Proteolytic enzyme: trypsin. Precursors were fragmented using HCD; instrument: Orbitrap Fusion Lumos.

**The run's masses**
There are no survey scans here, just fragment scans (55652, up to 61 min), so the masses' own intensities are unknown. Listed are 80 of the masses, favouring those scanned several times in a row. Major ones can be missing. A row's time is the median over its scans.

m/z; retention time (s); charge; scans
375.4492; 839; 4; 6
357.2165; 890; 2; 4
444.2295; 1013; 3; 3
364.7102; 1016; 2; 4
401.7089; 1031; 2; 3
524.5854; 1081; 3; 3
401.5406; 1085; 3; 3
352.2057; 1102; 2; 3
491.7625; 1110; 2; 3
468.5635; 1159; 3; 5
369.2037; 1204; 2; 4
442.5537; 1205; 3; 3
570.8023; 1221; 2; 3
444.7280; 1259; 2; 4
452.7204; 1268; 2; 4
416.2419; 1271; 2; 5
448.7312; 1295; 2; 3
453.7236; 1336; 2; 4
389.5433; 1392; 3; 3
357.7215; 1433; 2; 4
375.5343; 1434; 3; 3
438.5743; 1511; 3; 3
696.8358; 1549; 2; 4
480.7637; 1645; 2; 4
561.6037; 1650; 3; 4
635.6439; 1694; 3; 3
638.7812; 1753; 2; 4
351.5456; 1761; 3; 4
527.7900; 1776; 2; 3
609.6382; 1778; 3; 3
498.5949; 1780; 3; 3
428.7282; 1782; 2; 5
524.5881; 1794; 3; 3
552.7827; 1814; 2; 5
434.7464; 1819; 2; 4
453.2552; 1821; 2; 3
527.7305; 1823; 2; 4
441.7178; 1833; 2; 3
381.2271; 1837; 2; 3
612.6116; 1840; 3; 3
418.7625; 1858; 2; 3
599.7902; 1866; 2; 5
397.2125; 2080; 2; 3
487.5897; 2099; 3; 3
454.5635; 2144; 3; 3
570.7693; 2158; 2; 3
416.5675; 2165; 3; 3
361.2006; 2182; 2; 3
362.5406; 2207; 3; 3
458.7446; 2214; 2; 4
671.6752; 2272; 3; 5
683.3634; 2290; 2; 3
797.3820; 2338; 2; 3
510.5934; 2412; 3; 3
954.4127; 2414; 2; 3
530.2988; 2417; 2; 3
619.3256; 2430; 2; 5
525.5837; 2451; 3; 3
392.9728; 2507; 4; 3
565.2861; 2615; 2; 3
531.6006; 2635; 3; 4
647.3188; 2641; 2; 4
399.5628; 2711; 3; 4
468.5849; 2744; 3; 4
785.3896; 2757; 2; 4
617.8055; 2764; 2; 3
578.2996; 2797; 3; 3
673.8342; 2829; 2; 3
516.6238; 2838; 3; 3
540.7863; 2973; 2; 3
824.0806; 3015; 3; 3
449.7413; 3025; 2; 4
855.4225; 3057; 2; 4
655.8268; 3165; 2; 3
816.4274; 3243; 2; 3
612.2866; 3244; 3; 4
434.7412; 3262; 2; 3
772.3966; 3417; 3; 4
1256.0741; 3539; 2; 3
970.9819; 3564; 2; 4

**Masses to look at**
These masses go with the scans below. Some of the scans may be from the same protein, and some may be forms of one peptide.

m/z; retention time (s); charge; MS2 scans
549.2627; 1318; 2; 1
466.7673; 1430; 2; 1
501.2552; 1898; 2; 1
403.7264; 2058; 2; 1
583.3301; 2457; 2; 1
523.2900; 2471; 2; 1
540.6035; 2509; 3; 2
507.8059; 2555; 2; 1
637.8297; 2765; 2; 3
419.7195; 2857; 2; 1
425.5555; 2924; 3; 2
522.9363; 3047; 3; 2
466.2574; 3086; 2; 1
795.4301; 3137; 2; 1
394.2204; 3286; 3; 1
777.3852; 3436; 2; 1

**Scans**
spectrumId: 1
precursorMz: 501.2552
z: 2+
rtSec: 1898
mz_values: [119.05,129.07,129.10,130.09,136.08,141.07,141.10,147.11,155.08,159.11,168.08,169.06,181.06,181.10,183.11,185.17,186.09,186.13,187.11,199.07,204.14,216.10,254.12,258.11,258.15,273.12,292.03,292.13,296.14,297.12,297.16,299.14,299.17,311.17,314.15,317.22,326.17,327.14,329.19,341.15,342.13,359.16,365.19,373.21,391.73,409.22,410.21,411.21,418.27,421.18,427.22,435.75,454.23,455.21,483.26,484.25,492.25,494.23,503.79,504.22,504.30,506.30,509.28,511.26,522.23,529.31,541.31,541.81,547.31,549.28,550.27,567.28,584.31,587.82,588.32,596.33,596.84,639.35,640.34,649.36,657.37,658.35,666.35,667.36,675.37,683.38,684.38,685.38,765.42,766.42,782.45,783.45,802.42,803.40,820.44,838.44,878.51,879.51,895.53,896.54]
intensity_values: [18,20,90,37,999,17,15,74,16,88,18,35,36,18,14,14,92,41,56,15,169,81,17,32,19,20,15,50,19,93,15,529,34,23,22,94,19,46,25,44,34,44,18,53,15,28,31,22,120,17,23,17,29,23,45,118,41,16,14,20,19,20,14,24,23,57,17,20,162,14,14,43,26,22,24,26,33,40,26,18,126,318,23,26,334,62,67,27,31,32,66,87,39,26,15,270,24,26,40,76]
Annotation: Imm-Y (136.08); a2 (299.14); y6 (675.37); y6-NH3 (658.35); y7 (838.44); y2 (204.14); y5 (547.31); y6-H2O (657.37); y4 (418.27); y3 (317.22); y1-H2O (129.10); y1 (147.11); y5-H2O (529.31); y2-NH3 (187.11); int(YQ) (292.13); b2 (327.14); int(QET-H2O) (341.15); int(QET) (359.16); y2-H2O (186.13); precursor-H2O^2 (492.25); y1-NH3 (130.09); int(QE) (258.11); y6-H2O^2 (329.19); int(YQET) (522.23); y7-NH3^2 (411.21); int(YQE) (421.18)
Likeliest peptide: YYQETLGK
Match probability: 0.99

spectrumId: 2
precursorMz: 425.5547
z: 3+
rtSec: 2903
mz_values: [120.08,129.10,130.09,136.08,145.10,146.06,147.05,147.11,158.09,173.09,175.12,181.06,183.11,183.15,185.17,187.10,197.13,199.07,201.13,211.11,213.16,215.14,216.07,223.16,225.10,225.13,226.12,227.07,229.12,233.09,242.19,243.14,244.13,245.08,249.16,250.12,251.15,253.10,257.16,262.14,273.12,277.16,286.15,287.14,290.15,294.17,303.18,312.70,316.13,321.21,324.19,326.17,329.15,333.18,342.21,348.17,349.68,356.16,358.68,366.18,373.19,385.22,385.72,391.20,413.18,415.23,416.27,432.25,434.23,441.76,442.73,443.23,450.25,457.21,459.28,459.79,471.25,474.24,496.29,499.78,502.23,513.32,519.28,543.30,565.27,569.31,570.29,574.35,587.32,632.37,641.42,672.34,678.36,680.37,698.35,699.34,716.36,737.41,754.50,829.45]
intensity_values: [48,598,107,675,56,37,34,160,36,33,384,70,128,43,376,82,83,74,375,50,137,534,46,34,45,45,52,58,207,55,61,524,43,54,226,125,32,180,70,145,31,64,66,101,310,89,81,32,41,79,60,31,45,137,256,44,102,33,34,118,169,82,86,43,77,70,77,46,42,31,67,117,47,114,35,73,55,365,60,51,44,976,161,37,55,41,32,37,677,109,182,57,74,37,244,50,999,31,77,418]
Annotation: Imm-Y (136.08); y1-H2O (129.10); b3-H2O (373.19); y5 (519.28); y1 (147.11); y2 (262.14); y3 (333.18); a2 (250.12); y6 (632.37); y1-NH3 (130.09); y7^2 (385.22); y8^2 (442.73); y4 (432.25); y2-H2O (244.13); b3 (391.20)
Likeliest peptide: NYLDHISVADK
Match probability: 0.90

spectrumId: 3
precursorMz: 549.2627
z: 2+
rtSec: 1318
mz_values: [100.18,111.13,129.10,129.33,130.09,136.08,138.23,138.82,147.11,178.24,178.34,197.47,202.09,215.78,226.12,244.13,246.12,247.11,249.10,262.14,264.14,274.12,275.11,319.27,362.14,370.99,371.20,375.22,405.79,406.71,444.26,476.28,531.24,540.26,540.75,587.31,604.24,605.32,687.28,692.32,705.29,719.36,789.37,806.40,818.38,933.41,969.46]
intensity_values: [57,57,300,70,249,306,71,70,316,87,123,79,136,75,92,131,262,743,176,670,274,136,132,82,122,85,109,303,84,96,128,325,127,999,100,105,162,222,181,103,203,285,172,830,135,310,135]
Annotation: precursor-H2O^2 (540.26); y7 (806.40); y2 (262.14); y4 (476.28); y1 (147.11); b8-H2O (933.41); Imm-Y (136.08); y3 (375.22); y1-H2O (129.10); y6 (719.36); a2 (264.14); y1-NH3 (130.09); y5 (605.32); b6-H2O (705.29); y7-NH3 (789.37); b5-H2O (604.24); int(SN) (202.09); b2-H2O (274.12); y8 (969.46); b7-H2O (818.38); b2-NH3 (275.11); y2-H2O (244.13); b3-NH3 (362.14); y5-H2O (587.31); precursor-NH3^2 (540.75)
Likeliest peptide: QYSNETIDK
Match probability: 0.99

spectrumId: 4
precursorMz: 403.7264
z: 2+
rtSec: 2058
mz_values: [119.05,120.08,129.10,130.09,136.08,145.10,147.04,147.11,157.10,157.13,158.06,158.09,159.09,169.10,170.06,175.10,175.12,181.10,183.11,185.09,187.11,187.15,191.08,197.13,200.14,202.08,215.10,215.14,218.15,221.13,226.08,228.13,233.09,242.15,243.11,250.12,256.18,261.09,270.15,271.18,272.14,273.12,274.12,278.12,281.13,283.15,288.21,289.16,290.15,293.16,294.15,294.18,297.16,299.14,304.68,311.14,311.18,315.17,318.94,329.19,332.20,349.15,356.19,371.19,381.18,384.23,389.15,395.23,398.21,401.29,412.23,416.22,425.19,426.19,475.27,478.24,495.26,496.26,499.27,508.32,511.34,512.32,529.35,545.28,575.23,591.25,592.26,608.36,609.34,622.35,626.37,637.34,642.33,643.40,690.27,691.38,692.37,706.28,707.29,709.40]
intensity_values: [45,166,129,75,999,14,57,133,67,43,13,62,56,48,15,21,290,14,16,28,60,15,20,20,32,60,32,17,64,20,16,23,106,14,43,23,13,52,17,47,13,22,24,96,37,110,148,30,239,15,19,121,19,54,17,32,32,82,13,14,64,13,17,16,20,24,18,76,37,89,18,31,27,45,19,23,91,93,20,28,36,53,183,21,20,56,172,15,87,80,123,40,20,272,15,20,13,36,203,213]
Annotation: y6 (709.40); Imm-F (120.08); y1 (147.11); y1-H2O (129.10); y2 (294.18); b5-H2O (495.26); y3 (395.23); y1-NH3 (130.09); a2 (157.10); b3 (299.14); b3-H2O (281.13); y4 (508.32); b2 (185.09); a4 (384.23); y6-H2O (691.38); b6-H2O (642.33); b4 (412.23); y6-NH3 (692.37)
Likeliest peptide: PSNLTFK
Match probability: 0.99

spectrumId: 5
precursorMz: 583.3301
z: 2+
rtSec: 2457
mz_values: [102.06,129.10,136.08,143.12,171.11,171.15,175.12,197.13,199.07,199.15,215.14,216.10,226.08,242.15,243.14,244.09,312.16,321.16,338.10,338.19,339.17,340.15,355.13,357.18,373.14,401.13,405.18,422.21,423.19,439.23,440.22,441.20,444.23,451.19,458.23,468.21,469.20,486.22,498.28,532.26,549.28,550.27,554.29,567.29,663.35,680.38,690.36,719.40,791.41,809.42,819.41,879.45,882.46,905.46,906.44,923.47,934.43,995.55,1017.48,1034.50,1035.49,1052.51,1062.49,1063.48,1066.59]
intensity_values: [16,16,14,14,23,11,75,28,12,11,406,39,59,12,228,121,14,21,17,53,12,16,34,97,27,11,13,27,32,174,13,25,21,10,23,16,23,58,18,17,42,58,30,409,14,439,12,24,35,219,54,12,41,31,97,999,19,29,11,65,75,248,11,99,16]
Annotation: y7 (882.46); y8 (995.55); y6 (719.40); b2 (171.11); y8^2 (498.28); Imm-E (102.06); y1-H2O (129.10); y9 (1066.59); Imm-Y (136.08); a2 (143.12)
Likeliest peptide: VALYDESLKK
Match probability: 0.90

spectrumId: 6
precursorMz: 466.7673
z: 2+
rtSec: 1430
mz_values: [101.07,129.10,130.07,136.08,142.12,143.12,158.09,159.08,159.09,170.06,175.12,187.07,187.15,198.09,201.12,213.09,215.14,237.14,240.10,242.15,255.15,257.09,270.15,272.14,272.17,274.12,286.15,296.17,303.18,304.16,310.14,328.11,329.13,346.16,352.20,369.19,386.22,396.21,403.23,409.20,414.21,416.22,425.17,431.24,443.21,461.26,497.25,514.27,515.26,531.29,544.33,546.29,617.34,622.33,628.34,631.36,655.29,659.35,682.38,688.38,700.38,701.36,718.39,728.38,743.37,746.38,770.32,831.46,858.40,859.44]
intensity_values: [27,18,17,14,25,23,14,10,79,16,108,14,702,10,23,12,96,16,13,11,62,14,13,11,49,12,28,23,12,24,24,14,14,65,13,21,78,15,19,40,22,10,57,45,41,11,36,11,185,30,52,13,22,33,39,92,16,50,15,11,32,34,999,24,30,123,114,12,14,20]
Annotation: y6 (718.39); a2 (187.15); y1 (175.12); b2 (215.14); y5 (631.36); y4 (544.33); y3 (431.24); y6-NH3 (701.36); y6-H2O (700.38); y2-NH3 (286.15); Imm-Q (101.07); int(IS) (201.12); y3-NH3 (414.21); y1-NH3 (158.09); y2 (303.18); y7 (831.46); int(LQ) (242.15); int(SSLQ) (416.22)
Likeliest peptide: TISSLQQR
Match probability: 0.99
Likely co-fragmented peptide: KGC(cam)PPDDIENPR/3 at m/z 466.56, with y2 (272.17); b3 (346.16); y3 (386.22); b4 (443.21); y4 (515.26); y5 (628.34); b6 (655.29); y6 (743.37); b7 (770.32); y7 (858.40)

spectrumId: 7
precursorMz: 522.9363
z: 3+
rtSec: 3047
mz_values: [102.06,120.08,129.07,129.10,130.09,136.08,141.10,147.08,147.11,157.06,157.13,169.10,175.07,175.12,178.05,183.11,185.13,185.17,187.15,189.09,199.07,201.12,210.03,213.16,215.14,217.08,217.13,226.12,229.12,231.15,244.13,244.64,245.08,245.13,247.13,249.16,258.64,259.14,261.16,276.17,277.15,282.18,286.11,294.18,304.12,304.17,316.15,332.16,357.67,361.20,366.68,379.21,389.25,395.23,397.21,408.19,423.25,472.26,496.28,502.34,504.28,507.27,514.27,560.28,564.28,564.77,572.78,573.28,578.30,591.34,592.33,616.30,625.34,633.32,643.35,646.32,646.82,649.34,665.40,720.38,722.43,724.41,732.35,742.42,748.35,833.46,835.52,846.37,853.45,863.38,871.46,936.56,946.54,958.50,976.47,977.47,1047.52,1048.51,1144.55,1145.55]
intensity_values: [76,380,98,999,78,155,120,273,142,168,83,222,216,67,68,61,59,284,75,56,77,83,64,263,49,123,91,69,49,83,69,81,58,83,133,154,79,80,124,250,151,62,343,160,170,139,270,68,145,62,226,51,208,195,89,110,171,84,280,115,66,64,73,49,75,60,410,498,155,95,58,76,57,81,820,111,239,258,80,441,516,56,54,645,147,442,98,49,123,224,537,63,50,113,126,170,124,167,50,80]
Annotation: y1-H2O (129.10); y10^2 13C (573.28); y10^2 (572.78); Imm-F (120.08); b2 (276.17); y7 (863.38); y3 (389.25); b3 (423.25); y6 (748.35); y1 (147.11); y8 (976.47); y2 (261.16); y9 (1047.52); y11^2 (646.32); b5 (591.34); y5 (633.32); y1-NH3 (130.09); Imm-E (102.06); y5-NH3 (616.30); y2-NH3 (244.13); y4 (504.28); y10 (1144.55)
Likeliest peptide: FKFPALDDEDKNK
Match probability: 0.99
Likely co-fragmented peptide: HIQHDTIGYLLTR/3 at m/z 522.96, with y1 (175.12); b3 (379.21); y4 (502.34); y5 (665.40); y6 (722.43); b6 (732.35); y8 (936.56)

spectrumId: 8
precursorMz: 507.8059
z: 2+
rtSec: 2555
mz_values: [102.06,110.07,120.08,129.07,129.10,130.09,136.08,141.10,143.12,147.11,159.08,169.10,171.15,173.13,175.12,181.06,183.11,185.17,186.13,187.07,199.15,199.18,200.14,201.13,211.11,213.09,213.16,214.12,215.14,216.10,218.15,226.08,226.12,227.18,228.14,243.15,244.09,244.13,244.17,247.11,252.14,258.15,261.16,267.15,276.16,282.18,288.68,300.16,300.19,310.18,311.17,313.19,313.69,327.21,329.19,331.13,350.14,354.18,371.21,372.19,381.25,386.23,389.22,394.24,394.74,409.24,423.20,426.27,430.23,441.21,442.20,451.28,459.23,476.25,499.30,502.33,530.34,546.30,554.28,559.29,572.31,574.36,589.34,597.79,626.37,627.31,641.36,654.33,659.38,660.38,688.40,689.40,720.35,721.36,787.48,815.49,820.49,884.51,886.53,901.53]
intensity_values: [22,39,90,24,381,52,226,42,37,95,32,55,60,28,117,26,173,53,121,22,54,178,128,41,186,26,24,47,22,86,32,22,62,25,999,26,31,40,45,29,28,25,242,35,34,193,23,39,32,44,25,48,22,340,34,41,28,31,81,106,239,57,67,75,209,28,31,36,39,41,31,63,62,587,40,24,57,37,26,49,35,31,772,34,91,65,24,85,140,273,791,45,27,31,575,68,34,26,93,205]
Annotation: b2 (228.14); y6 (688.40); y5 (589.34); y4 (476.25); y7 (787.48); y1-H2O (129.10); b3 (327.21); y2 (261.16); int(VIS-H2O) (282.18); b2-NH3 (211.11); int(IS-H2O) (183.11); a2 (200.14); int(NV-CO) (186.13); y3-NH3 (372.19); y1 (147.11); int(SQ) (216.10); y3-H2O (371.21); y7^2 (394.24); y3 (389.22); y4-NH3 (459.23); int(VV-CO) (171.15); int(VV) (199.15); int(VI-CO) (185.17); y1-NH3 (130.09); int(NVV) (313.19); int(NV) (214.12); b3-NH3 (310.18); int(IS) (201.13); y2-NH3 (244.13); b4 (426.27); y5-NH3 (572.31); int(ISQ) (329.19); int(VIS) (300.19); int(IS-CO) (173.13); y2-H2O (243.15); int(ISQ-H2O) (311.17); int(VI) (213.16)
Likeliest peptide: LNVVISQNK
Match probability: 0.99

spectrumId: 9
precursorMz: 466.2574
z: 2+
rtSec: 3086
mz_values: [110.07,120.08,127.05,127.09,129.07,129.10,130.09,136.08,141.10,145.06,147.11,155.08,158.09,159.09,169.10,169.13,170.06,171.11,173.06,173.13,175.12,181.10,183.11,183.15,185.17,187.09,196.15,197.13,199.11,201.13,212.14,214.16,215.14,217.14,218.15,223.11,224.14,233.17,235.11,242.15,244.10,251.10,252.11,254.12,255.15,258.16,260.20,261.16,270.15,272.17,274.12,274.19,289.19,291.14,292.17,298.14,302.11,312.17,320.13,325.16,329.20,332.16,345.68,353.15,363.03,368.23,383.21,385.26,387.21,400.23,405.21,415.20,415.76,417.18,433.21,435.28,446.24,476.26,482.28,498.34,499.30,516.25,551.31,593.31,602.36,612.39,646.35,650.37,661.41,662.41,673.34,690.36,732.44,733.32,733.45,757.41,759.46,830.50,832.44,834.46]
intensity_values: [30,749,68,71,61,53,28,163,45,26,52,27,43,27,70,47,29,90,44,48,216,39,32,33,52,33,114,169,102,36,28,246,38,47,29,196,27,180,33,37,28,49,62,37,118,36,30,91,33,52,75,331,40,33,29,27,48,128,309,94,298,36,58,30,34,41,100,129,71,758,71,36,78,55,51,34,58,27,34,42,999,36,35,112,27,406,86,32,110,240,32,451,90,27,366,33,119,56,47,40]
Annotation: y5 (499.30); y4 (400.23); Imm-F (120.08); y6 (612.39); b3 (320.13); y3 (329.20); y1 (175.12); int(FL-CO) (233.17); y3-NH3 (312.17); y7 (759.46); y2-NH3 (255.15); y4-NH3 (383.21); int(FL) (261.16); int(VA) (171.11); a4 (405.21); int(GP-CO) (127.09); int(AG) (129.07); y2 (272.17); b4 (433.21); b3-H2O (302.11); b2 (173.06); y1-NH3 (158.09); b4-H2O (415.20); y5-NH3 (482.28); int(GP) (155.08); a2 (145.06)
Likeliest peptide: GDFLVAGPR
Match probability: 0.99
Likely co-fragmented peptide: TPAYIPIR/2 at m/z 465.78, with b2 (199.11); b3 (270.15); y3 (385.26); y4 (498.34); y5 (661.41); y6 (732.44)

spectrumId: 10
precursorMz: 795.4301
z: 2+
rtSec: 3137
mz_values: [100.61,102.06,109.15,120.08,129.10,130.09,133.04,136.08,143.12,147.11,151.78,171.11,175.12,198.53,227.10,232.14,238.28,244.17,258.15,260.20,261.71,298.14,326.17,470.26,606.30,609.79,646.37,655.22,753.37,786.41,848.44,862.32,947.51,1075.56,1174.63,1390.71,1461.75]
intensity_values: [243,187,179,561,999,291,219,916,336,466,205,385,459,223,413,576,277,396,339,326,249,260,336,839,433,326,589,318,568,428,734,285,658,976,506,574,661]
Annotation: y9 (1075.56); y7 (848.44); y13 (1461.75); y8 (947.51); y5 (646.37); y12 (1390.71); Imm-F (120.08); y10 (1174.63); y1 (175.12); precursor-H2O^2 (786.41); Imm-E (102.06)
Likeliest peptide: KASEVQVSDFNPIR
Match probability: 0.90

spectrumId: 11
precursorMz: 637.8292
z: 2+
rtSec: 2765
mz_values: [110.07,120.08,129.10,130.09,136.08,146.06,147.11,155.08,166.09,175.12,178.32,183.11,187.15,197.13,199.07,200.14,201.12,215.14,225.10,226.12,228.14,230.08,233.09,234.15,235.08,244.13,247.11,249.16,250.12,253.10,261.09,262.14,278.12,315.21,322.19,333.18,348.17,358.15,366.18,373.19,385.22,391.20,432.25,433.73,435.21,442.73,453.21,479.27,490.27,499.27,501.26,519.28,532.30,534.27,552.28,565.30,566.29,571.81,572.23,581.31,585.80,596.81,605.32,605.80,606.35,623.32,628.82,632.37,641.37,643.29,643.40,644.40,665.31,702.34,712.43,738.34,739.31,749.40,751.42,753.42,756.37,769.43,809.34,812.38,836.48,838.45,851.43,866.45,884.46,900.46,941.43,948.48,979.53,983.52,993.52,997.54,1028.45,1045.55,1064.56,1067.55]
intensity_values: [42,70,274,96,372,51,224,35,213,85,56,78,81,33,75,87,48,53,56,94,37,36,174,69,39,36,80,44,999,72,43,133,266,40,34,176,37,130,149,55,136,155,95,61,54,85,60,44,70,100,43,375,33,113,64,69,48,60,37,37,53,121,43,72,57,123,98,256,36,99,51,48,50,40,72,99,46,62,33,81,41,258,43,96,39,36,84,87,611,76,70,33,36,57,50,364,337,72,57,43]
Same neutral mass as scan 2, in a different charge state, but 2 min earlier. The peaks in common include scan 2's y1, y2, y3, y4, y5, y6, y7^2 and y8^2.
Annotation: a2 (250.12); y8 (884.46); y5 (519.28); Imm-Y (136.08); y9 (997.54); y1-H2O (129.10); b2 (278.12); y7 (769.43); y6 (632.37); y1 (147.11); y3 (333.18); b3 (391.20); int(LDH) (366.18); y7^2 (385.22); y2 (262.14); y9^2 (499.27); b5 (643.29); precursor-H2O^2 (628.82); y1-NH3 (130.09); y4 (432.25); y8^2 (442.73); int(IS-H2O) (183.11); int(DH) (253.10); y9-H2O^2 (490.27); y8-H2O^2 (433.73); y10-H2O^2 (571.81); int(DHIS) (453.21); int(DH-CO) (225.10); b3-H2O (373.19); int(IS) (201.12); int(LDHI) (479.27); b2-NH3 (261.09); Imm-H (110.07); y9-H2O (979.53); y2-H2O (244.13); y7-H2O (751.42)
Likeliest peptide: NYLDHISVADK
Match probability: 0.99

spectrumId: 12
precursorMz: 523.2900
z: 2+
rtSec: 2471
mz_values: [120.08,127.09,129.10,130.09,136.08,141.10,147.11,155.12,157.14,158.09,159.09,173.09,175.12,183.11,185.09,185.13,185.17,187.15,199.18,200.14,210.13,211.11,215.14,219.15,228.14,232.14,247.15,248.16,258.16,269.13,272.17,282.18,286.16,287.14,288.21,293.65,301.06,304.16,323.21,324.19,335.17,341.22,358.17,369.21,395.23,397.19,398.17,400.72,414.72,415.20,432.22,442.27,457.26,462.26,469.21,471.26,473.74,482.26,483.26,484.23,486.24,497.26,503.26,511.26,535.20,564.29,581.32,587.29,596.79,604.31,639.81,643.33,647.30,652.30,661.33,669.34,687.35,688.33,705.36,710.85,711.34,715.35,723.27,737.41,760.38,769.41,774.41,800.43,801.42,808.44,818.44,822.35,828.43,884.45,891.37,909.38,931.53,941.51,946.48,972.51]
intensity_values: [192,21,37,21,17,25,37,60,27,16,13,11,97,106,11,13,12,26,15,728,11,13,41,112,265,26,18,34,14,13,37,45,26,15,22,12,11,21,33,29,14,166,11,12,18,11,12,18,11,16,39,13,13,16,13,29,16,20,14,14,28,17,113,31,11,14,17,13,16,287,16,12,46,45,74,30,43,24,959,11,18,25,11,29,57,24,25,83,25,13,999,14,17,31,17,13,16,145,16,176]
Annotation: y7 (818.44); y6 (705.36); a2 (200.14); y5 (604.31); b2 (228.14); b3 (341.22); y4 (503.26); y1 (175.12); y7-H2O (800.43); y6-H2O (687.35); int(LT) (215.14); y3 (432.22); b3-H2O (323.21); b3-NH3 (324.19); y4-NH3 (486.24); int(LT-CO) (187.15); y7-NH3 (801.42); y6-NH3 (688.33); y2 (304.16); y7-H2O^2 (400.72); y8 (931.53); y1-NH3 (158.09); y3-NH3 (415.20); y2-NH3 (287.14); b2-NH3 (211.11); b4 (442.27); y8-H2O^2 (457.26); y5-H2O^2 (293.65); b2-H2O (210.13); int(TA) (173.09)
Likeliest peptide: NLLTTAQER
Match probability: 0.99

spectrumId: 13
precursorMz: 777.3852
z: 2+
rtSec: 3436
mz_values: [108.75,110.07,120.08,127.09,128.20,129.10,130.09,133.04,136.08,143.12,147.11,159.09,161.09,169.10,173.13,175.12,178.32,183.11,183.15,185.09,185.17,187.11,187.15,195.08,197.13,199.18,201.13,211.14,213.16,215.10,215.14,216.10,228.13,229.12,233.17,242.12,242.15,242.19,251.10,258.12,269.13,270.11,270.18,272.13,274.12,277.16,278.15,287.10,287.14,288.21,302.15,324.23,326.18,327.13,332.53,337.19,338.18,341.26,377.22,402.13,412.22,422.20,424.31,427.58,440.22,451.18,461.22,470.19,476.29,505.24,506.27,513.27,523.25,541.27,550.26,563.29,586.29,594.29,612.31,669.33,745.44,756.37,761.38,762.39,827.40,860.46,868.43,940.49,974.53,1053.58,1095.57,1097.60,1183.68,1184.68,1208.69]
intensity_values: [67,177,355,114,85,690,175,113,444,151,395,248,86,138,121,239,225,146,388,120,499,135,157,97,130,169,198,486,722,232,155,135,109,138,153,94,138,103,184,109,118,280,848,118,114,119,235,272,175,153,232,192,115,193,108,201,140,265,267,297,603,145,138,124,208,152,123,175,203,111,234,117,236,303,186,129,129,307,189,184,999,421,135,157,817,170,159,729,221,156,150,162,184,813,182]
Annotation: y7 (827.40); y8 (940.49); y1-H2O (129.10); Imm-Y (136.08); y6 (756.37); y1 (147.11); int(DGND) (402.13); int(DGN) (287.10); y3 (377.22); y2 (278.15); y4 (506.27); b2 (215.10); y5 (669.33); y1-NH3 (130.09); y9 (1053.58); int(ASYE) (451.18); a2 (187.11); b3 (272.13)
Likeliest peptide: VDGNDLLASYEVMK
Match probability: 0.99

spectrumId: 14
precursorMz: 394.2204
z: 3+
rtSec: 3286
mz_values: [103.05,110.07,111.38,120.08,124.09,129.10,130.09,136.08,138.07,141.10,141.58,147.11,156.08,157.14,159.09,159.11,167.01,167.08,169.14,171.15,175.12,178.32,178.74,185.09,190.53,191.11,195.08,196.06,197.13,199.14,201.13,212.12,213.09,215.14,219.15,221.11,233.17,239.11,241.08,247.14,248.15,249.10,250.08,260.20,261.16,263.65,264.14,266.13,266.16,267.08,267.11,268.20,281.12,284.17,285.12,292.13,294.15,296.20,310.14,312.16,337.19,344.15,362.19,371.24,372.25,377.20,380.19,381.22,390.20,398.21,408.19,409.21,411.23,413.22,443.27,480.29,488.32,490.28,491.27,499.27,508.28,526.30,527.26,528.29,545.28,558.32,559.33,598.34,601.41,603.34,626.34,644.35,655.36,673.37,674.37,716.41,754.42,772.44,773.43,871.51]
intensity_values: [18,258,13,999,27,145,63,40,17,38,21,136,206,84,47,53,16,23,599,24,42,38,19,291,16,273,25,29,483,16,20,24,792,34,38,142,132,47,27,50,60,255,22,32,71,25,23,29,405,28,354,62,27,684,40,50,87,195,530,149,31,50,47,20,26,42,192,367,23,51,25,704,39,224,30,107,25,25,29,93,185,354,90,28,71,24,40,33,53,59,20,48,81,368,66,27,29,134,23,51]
Annotation: Imm-F (120.08); b2 (213.09); b4 (409.21); y2 (284.17); int(PV-CO) (169.14); b3 (310.14); int(PV) (197.13); y2-H2O (266.16); y5 (673.37); a4 (381.22); int(EH) (267.11); y4 (526.30); a2 (185.09); Imm-H (110.07); int(EH-H2O) (249.10); y3 (413.22); int(PVV) (296.20); int(LEH) (380.19); b5 (508.28); int(DPV) (312.16); y1-H2O (129.10); y1 (147.11); y6 (772.44); int(FL-CO) (233.17); a5 (480.29); int(FLEH) (527.26); int(FL) (261.16); y1-NH3 (130.09); y7 (871.51); int(VF) (247.14); b3-H2O (292.13); int(EH-CO) (239.11); int(LEH-H2O) (362.19); int(DPVV) (411.23); int(VF-CO) (219.15); y5^2 (337.19); int(PVVF) (443.27); y6-H2O (754.42); y4^2 (263.65); b2-H2O (195.08)
Likeliest peptide: PDPVVFLEHK
Match probability: 0.99

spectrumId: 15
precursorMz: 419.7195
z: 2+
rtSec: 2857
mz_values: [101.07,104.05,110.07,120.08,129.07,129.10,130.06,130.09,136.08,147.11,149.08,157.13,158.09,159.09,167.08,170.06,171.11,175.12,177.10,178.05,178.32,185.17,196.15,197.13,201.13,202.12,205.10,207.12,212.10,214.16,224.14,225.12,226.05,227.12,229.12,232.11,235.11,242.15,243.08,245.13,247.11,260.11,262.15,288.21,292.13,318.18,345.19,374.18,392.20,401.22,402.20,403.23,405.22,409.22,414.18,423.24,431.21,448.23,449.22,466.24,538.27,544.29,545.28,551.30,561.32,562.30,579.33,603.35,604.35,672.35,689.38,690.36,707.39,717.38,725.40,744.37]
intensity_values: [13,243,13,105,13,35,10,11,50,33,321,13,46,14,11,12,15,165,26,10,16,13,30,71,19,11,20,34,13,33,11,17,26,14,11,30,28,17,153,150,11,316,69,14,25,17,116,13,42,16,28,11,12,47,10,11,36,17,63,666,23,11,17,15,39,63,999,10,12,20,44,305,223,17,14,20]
Annotation: y5 (579.33); y4 (466.24); b2 (260.11); y6-NH3 (690.36); Imm-M (104.05); y6 (707.39); y1 (175.12); b2-NH3 (243.08); y2-NH3 (245.13); Imm-F (120.08); y2 (262.15); y5-NH3 (562.30); y4-NH3 (449.22); y3 (409.22); y1-NH3 (158.09); y6-H2O (689.38); y3-NH3 (392.20); y5-H2O (561.32); int(FS-CO) (207.12); int(QI-CO) (214.16); a2 (232.11); int(FS) (235.11); int(GF-CO) (177.10); int(GFS) (292.13); int(GF) (205.10); int(IGF) (318.18); y4-H2O (448.23); int(QI) (242.15); int(IG) (171.11); Imm-Q (101.07); int(IGFS) (405.22)
Likeliest peptide: MQIGFSR
Match probability: 0.99

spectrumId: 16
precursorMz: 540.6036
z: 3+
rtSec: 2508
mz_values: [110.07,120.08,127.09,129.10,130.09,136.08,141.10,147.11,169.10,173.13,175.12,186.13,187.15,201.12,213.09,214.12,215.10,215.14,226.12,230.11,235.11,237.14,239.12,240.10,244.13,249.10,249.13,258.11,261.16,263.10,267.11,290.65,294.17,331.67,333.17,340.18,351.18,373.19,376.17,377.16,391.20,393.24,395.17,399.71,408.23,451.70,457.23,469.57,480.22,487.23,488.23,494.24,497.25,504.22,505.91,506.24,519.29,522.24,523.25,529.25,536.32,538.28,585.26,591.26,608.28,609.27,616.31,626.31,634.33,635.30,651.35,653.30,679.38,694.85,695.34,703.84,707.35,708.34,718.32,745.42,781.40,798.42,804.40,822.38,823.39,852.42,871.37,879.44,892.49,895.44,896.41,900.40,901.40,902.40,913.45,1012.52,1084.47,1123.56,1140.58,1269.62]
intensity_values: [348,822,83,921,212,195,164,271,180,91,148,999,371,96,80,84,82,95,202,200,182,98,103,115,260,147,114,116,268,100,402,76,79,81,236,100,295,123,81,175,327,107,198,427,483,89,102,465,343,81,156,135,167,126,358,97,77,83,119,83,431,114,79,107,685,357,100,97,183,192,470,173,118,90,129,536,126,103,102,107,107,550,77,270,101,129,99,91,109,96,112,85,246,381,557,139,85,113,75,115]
Annotation: a2 (186.13); y1-H2O (129.10); Imm-F (120.08); b5 (608.28); y7 (913.45); y6 (798.42); y11^2 (703.84); y3 (408.23); y5 (651.35); y11^3 (469.57); y4 (536.32); y6^2 (399.71); int(HE) (267.11); Imm-H (110.07); b4 (480.22); y3-NH3 (391.20); b3 (351.18); y1 (147.11); b7 (822.38); y2 (261.16); y2-NH3 (244.13); b3-H2O (333.17); y1-NH3 (130.09); int(EQ-CO) (230.11); int(HEQ) (395.17); y5-NH3 (634.33); int(DF-CO) (235.11); int(HEQ-H2O) (377.16); int(HE-H2O) (249.10); y8 (1012.52); int(VHEQ) (494.24); y11-NH3^2 (695.34); b6 (707.35); int(EQ) (258.11); y10 (1269.62); int(EQ-H2O) (240.10); y9-NH3 (1123.56); b5-NH3 (591.26); y6-NH3 (781.40); int(HE-CO) (239.12); y7^2 (457.23); int(DF) (263.10); int(VH) (237.14); y10-H2O^2 (626.31); y7-H2O (895.44); b9 (1084.47); b2 (214.12); int(VD) (215.10); y4-NH3 (519.29); y9 (1140.58)
Likeliest peptide: NVHEQVDFDKFNK
Match probability: 0.99

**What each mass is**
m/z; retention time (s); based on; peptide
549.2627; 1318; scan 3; QYSNETIDK
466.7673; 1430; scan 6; TISSLQQR
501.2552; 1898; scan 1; YYQETLGK
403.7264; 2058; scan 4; PSNLTFK
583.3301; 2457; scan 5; VALYDESLKK
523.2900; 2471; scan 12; NLLTTAQER
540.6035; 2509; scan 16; NVHEQVDFDKFNK
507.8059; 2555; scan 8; LNVVISQNK
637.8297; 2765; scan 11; NYLDHISVADK
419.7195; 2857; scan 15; MQIGFSR
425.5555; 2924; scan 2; NYLDHISVADK
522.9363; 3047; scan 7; FKFPALDDEDKNK
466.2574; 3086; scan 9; GDFLVAGPR
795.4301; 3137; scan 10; KASEVQVSDFNPIR
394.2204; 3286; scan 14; PDPVVFLEHK
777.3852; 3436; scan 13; VDGNDLLASYEVMK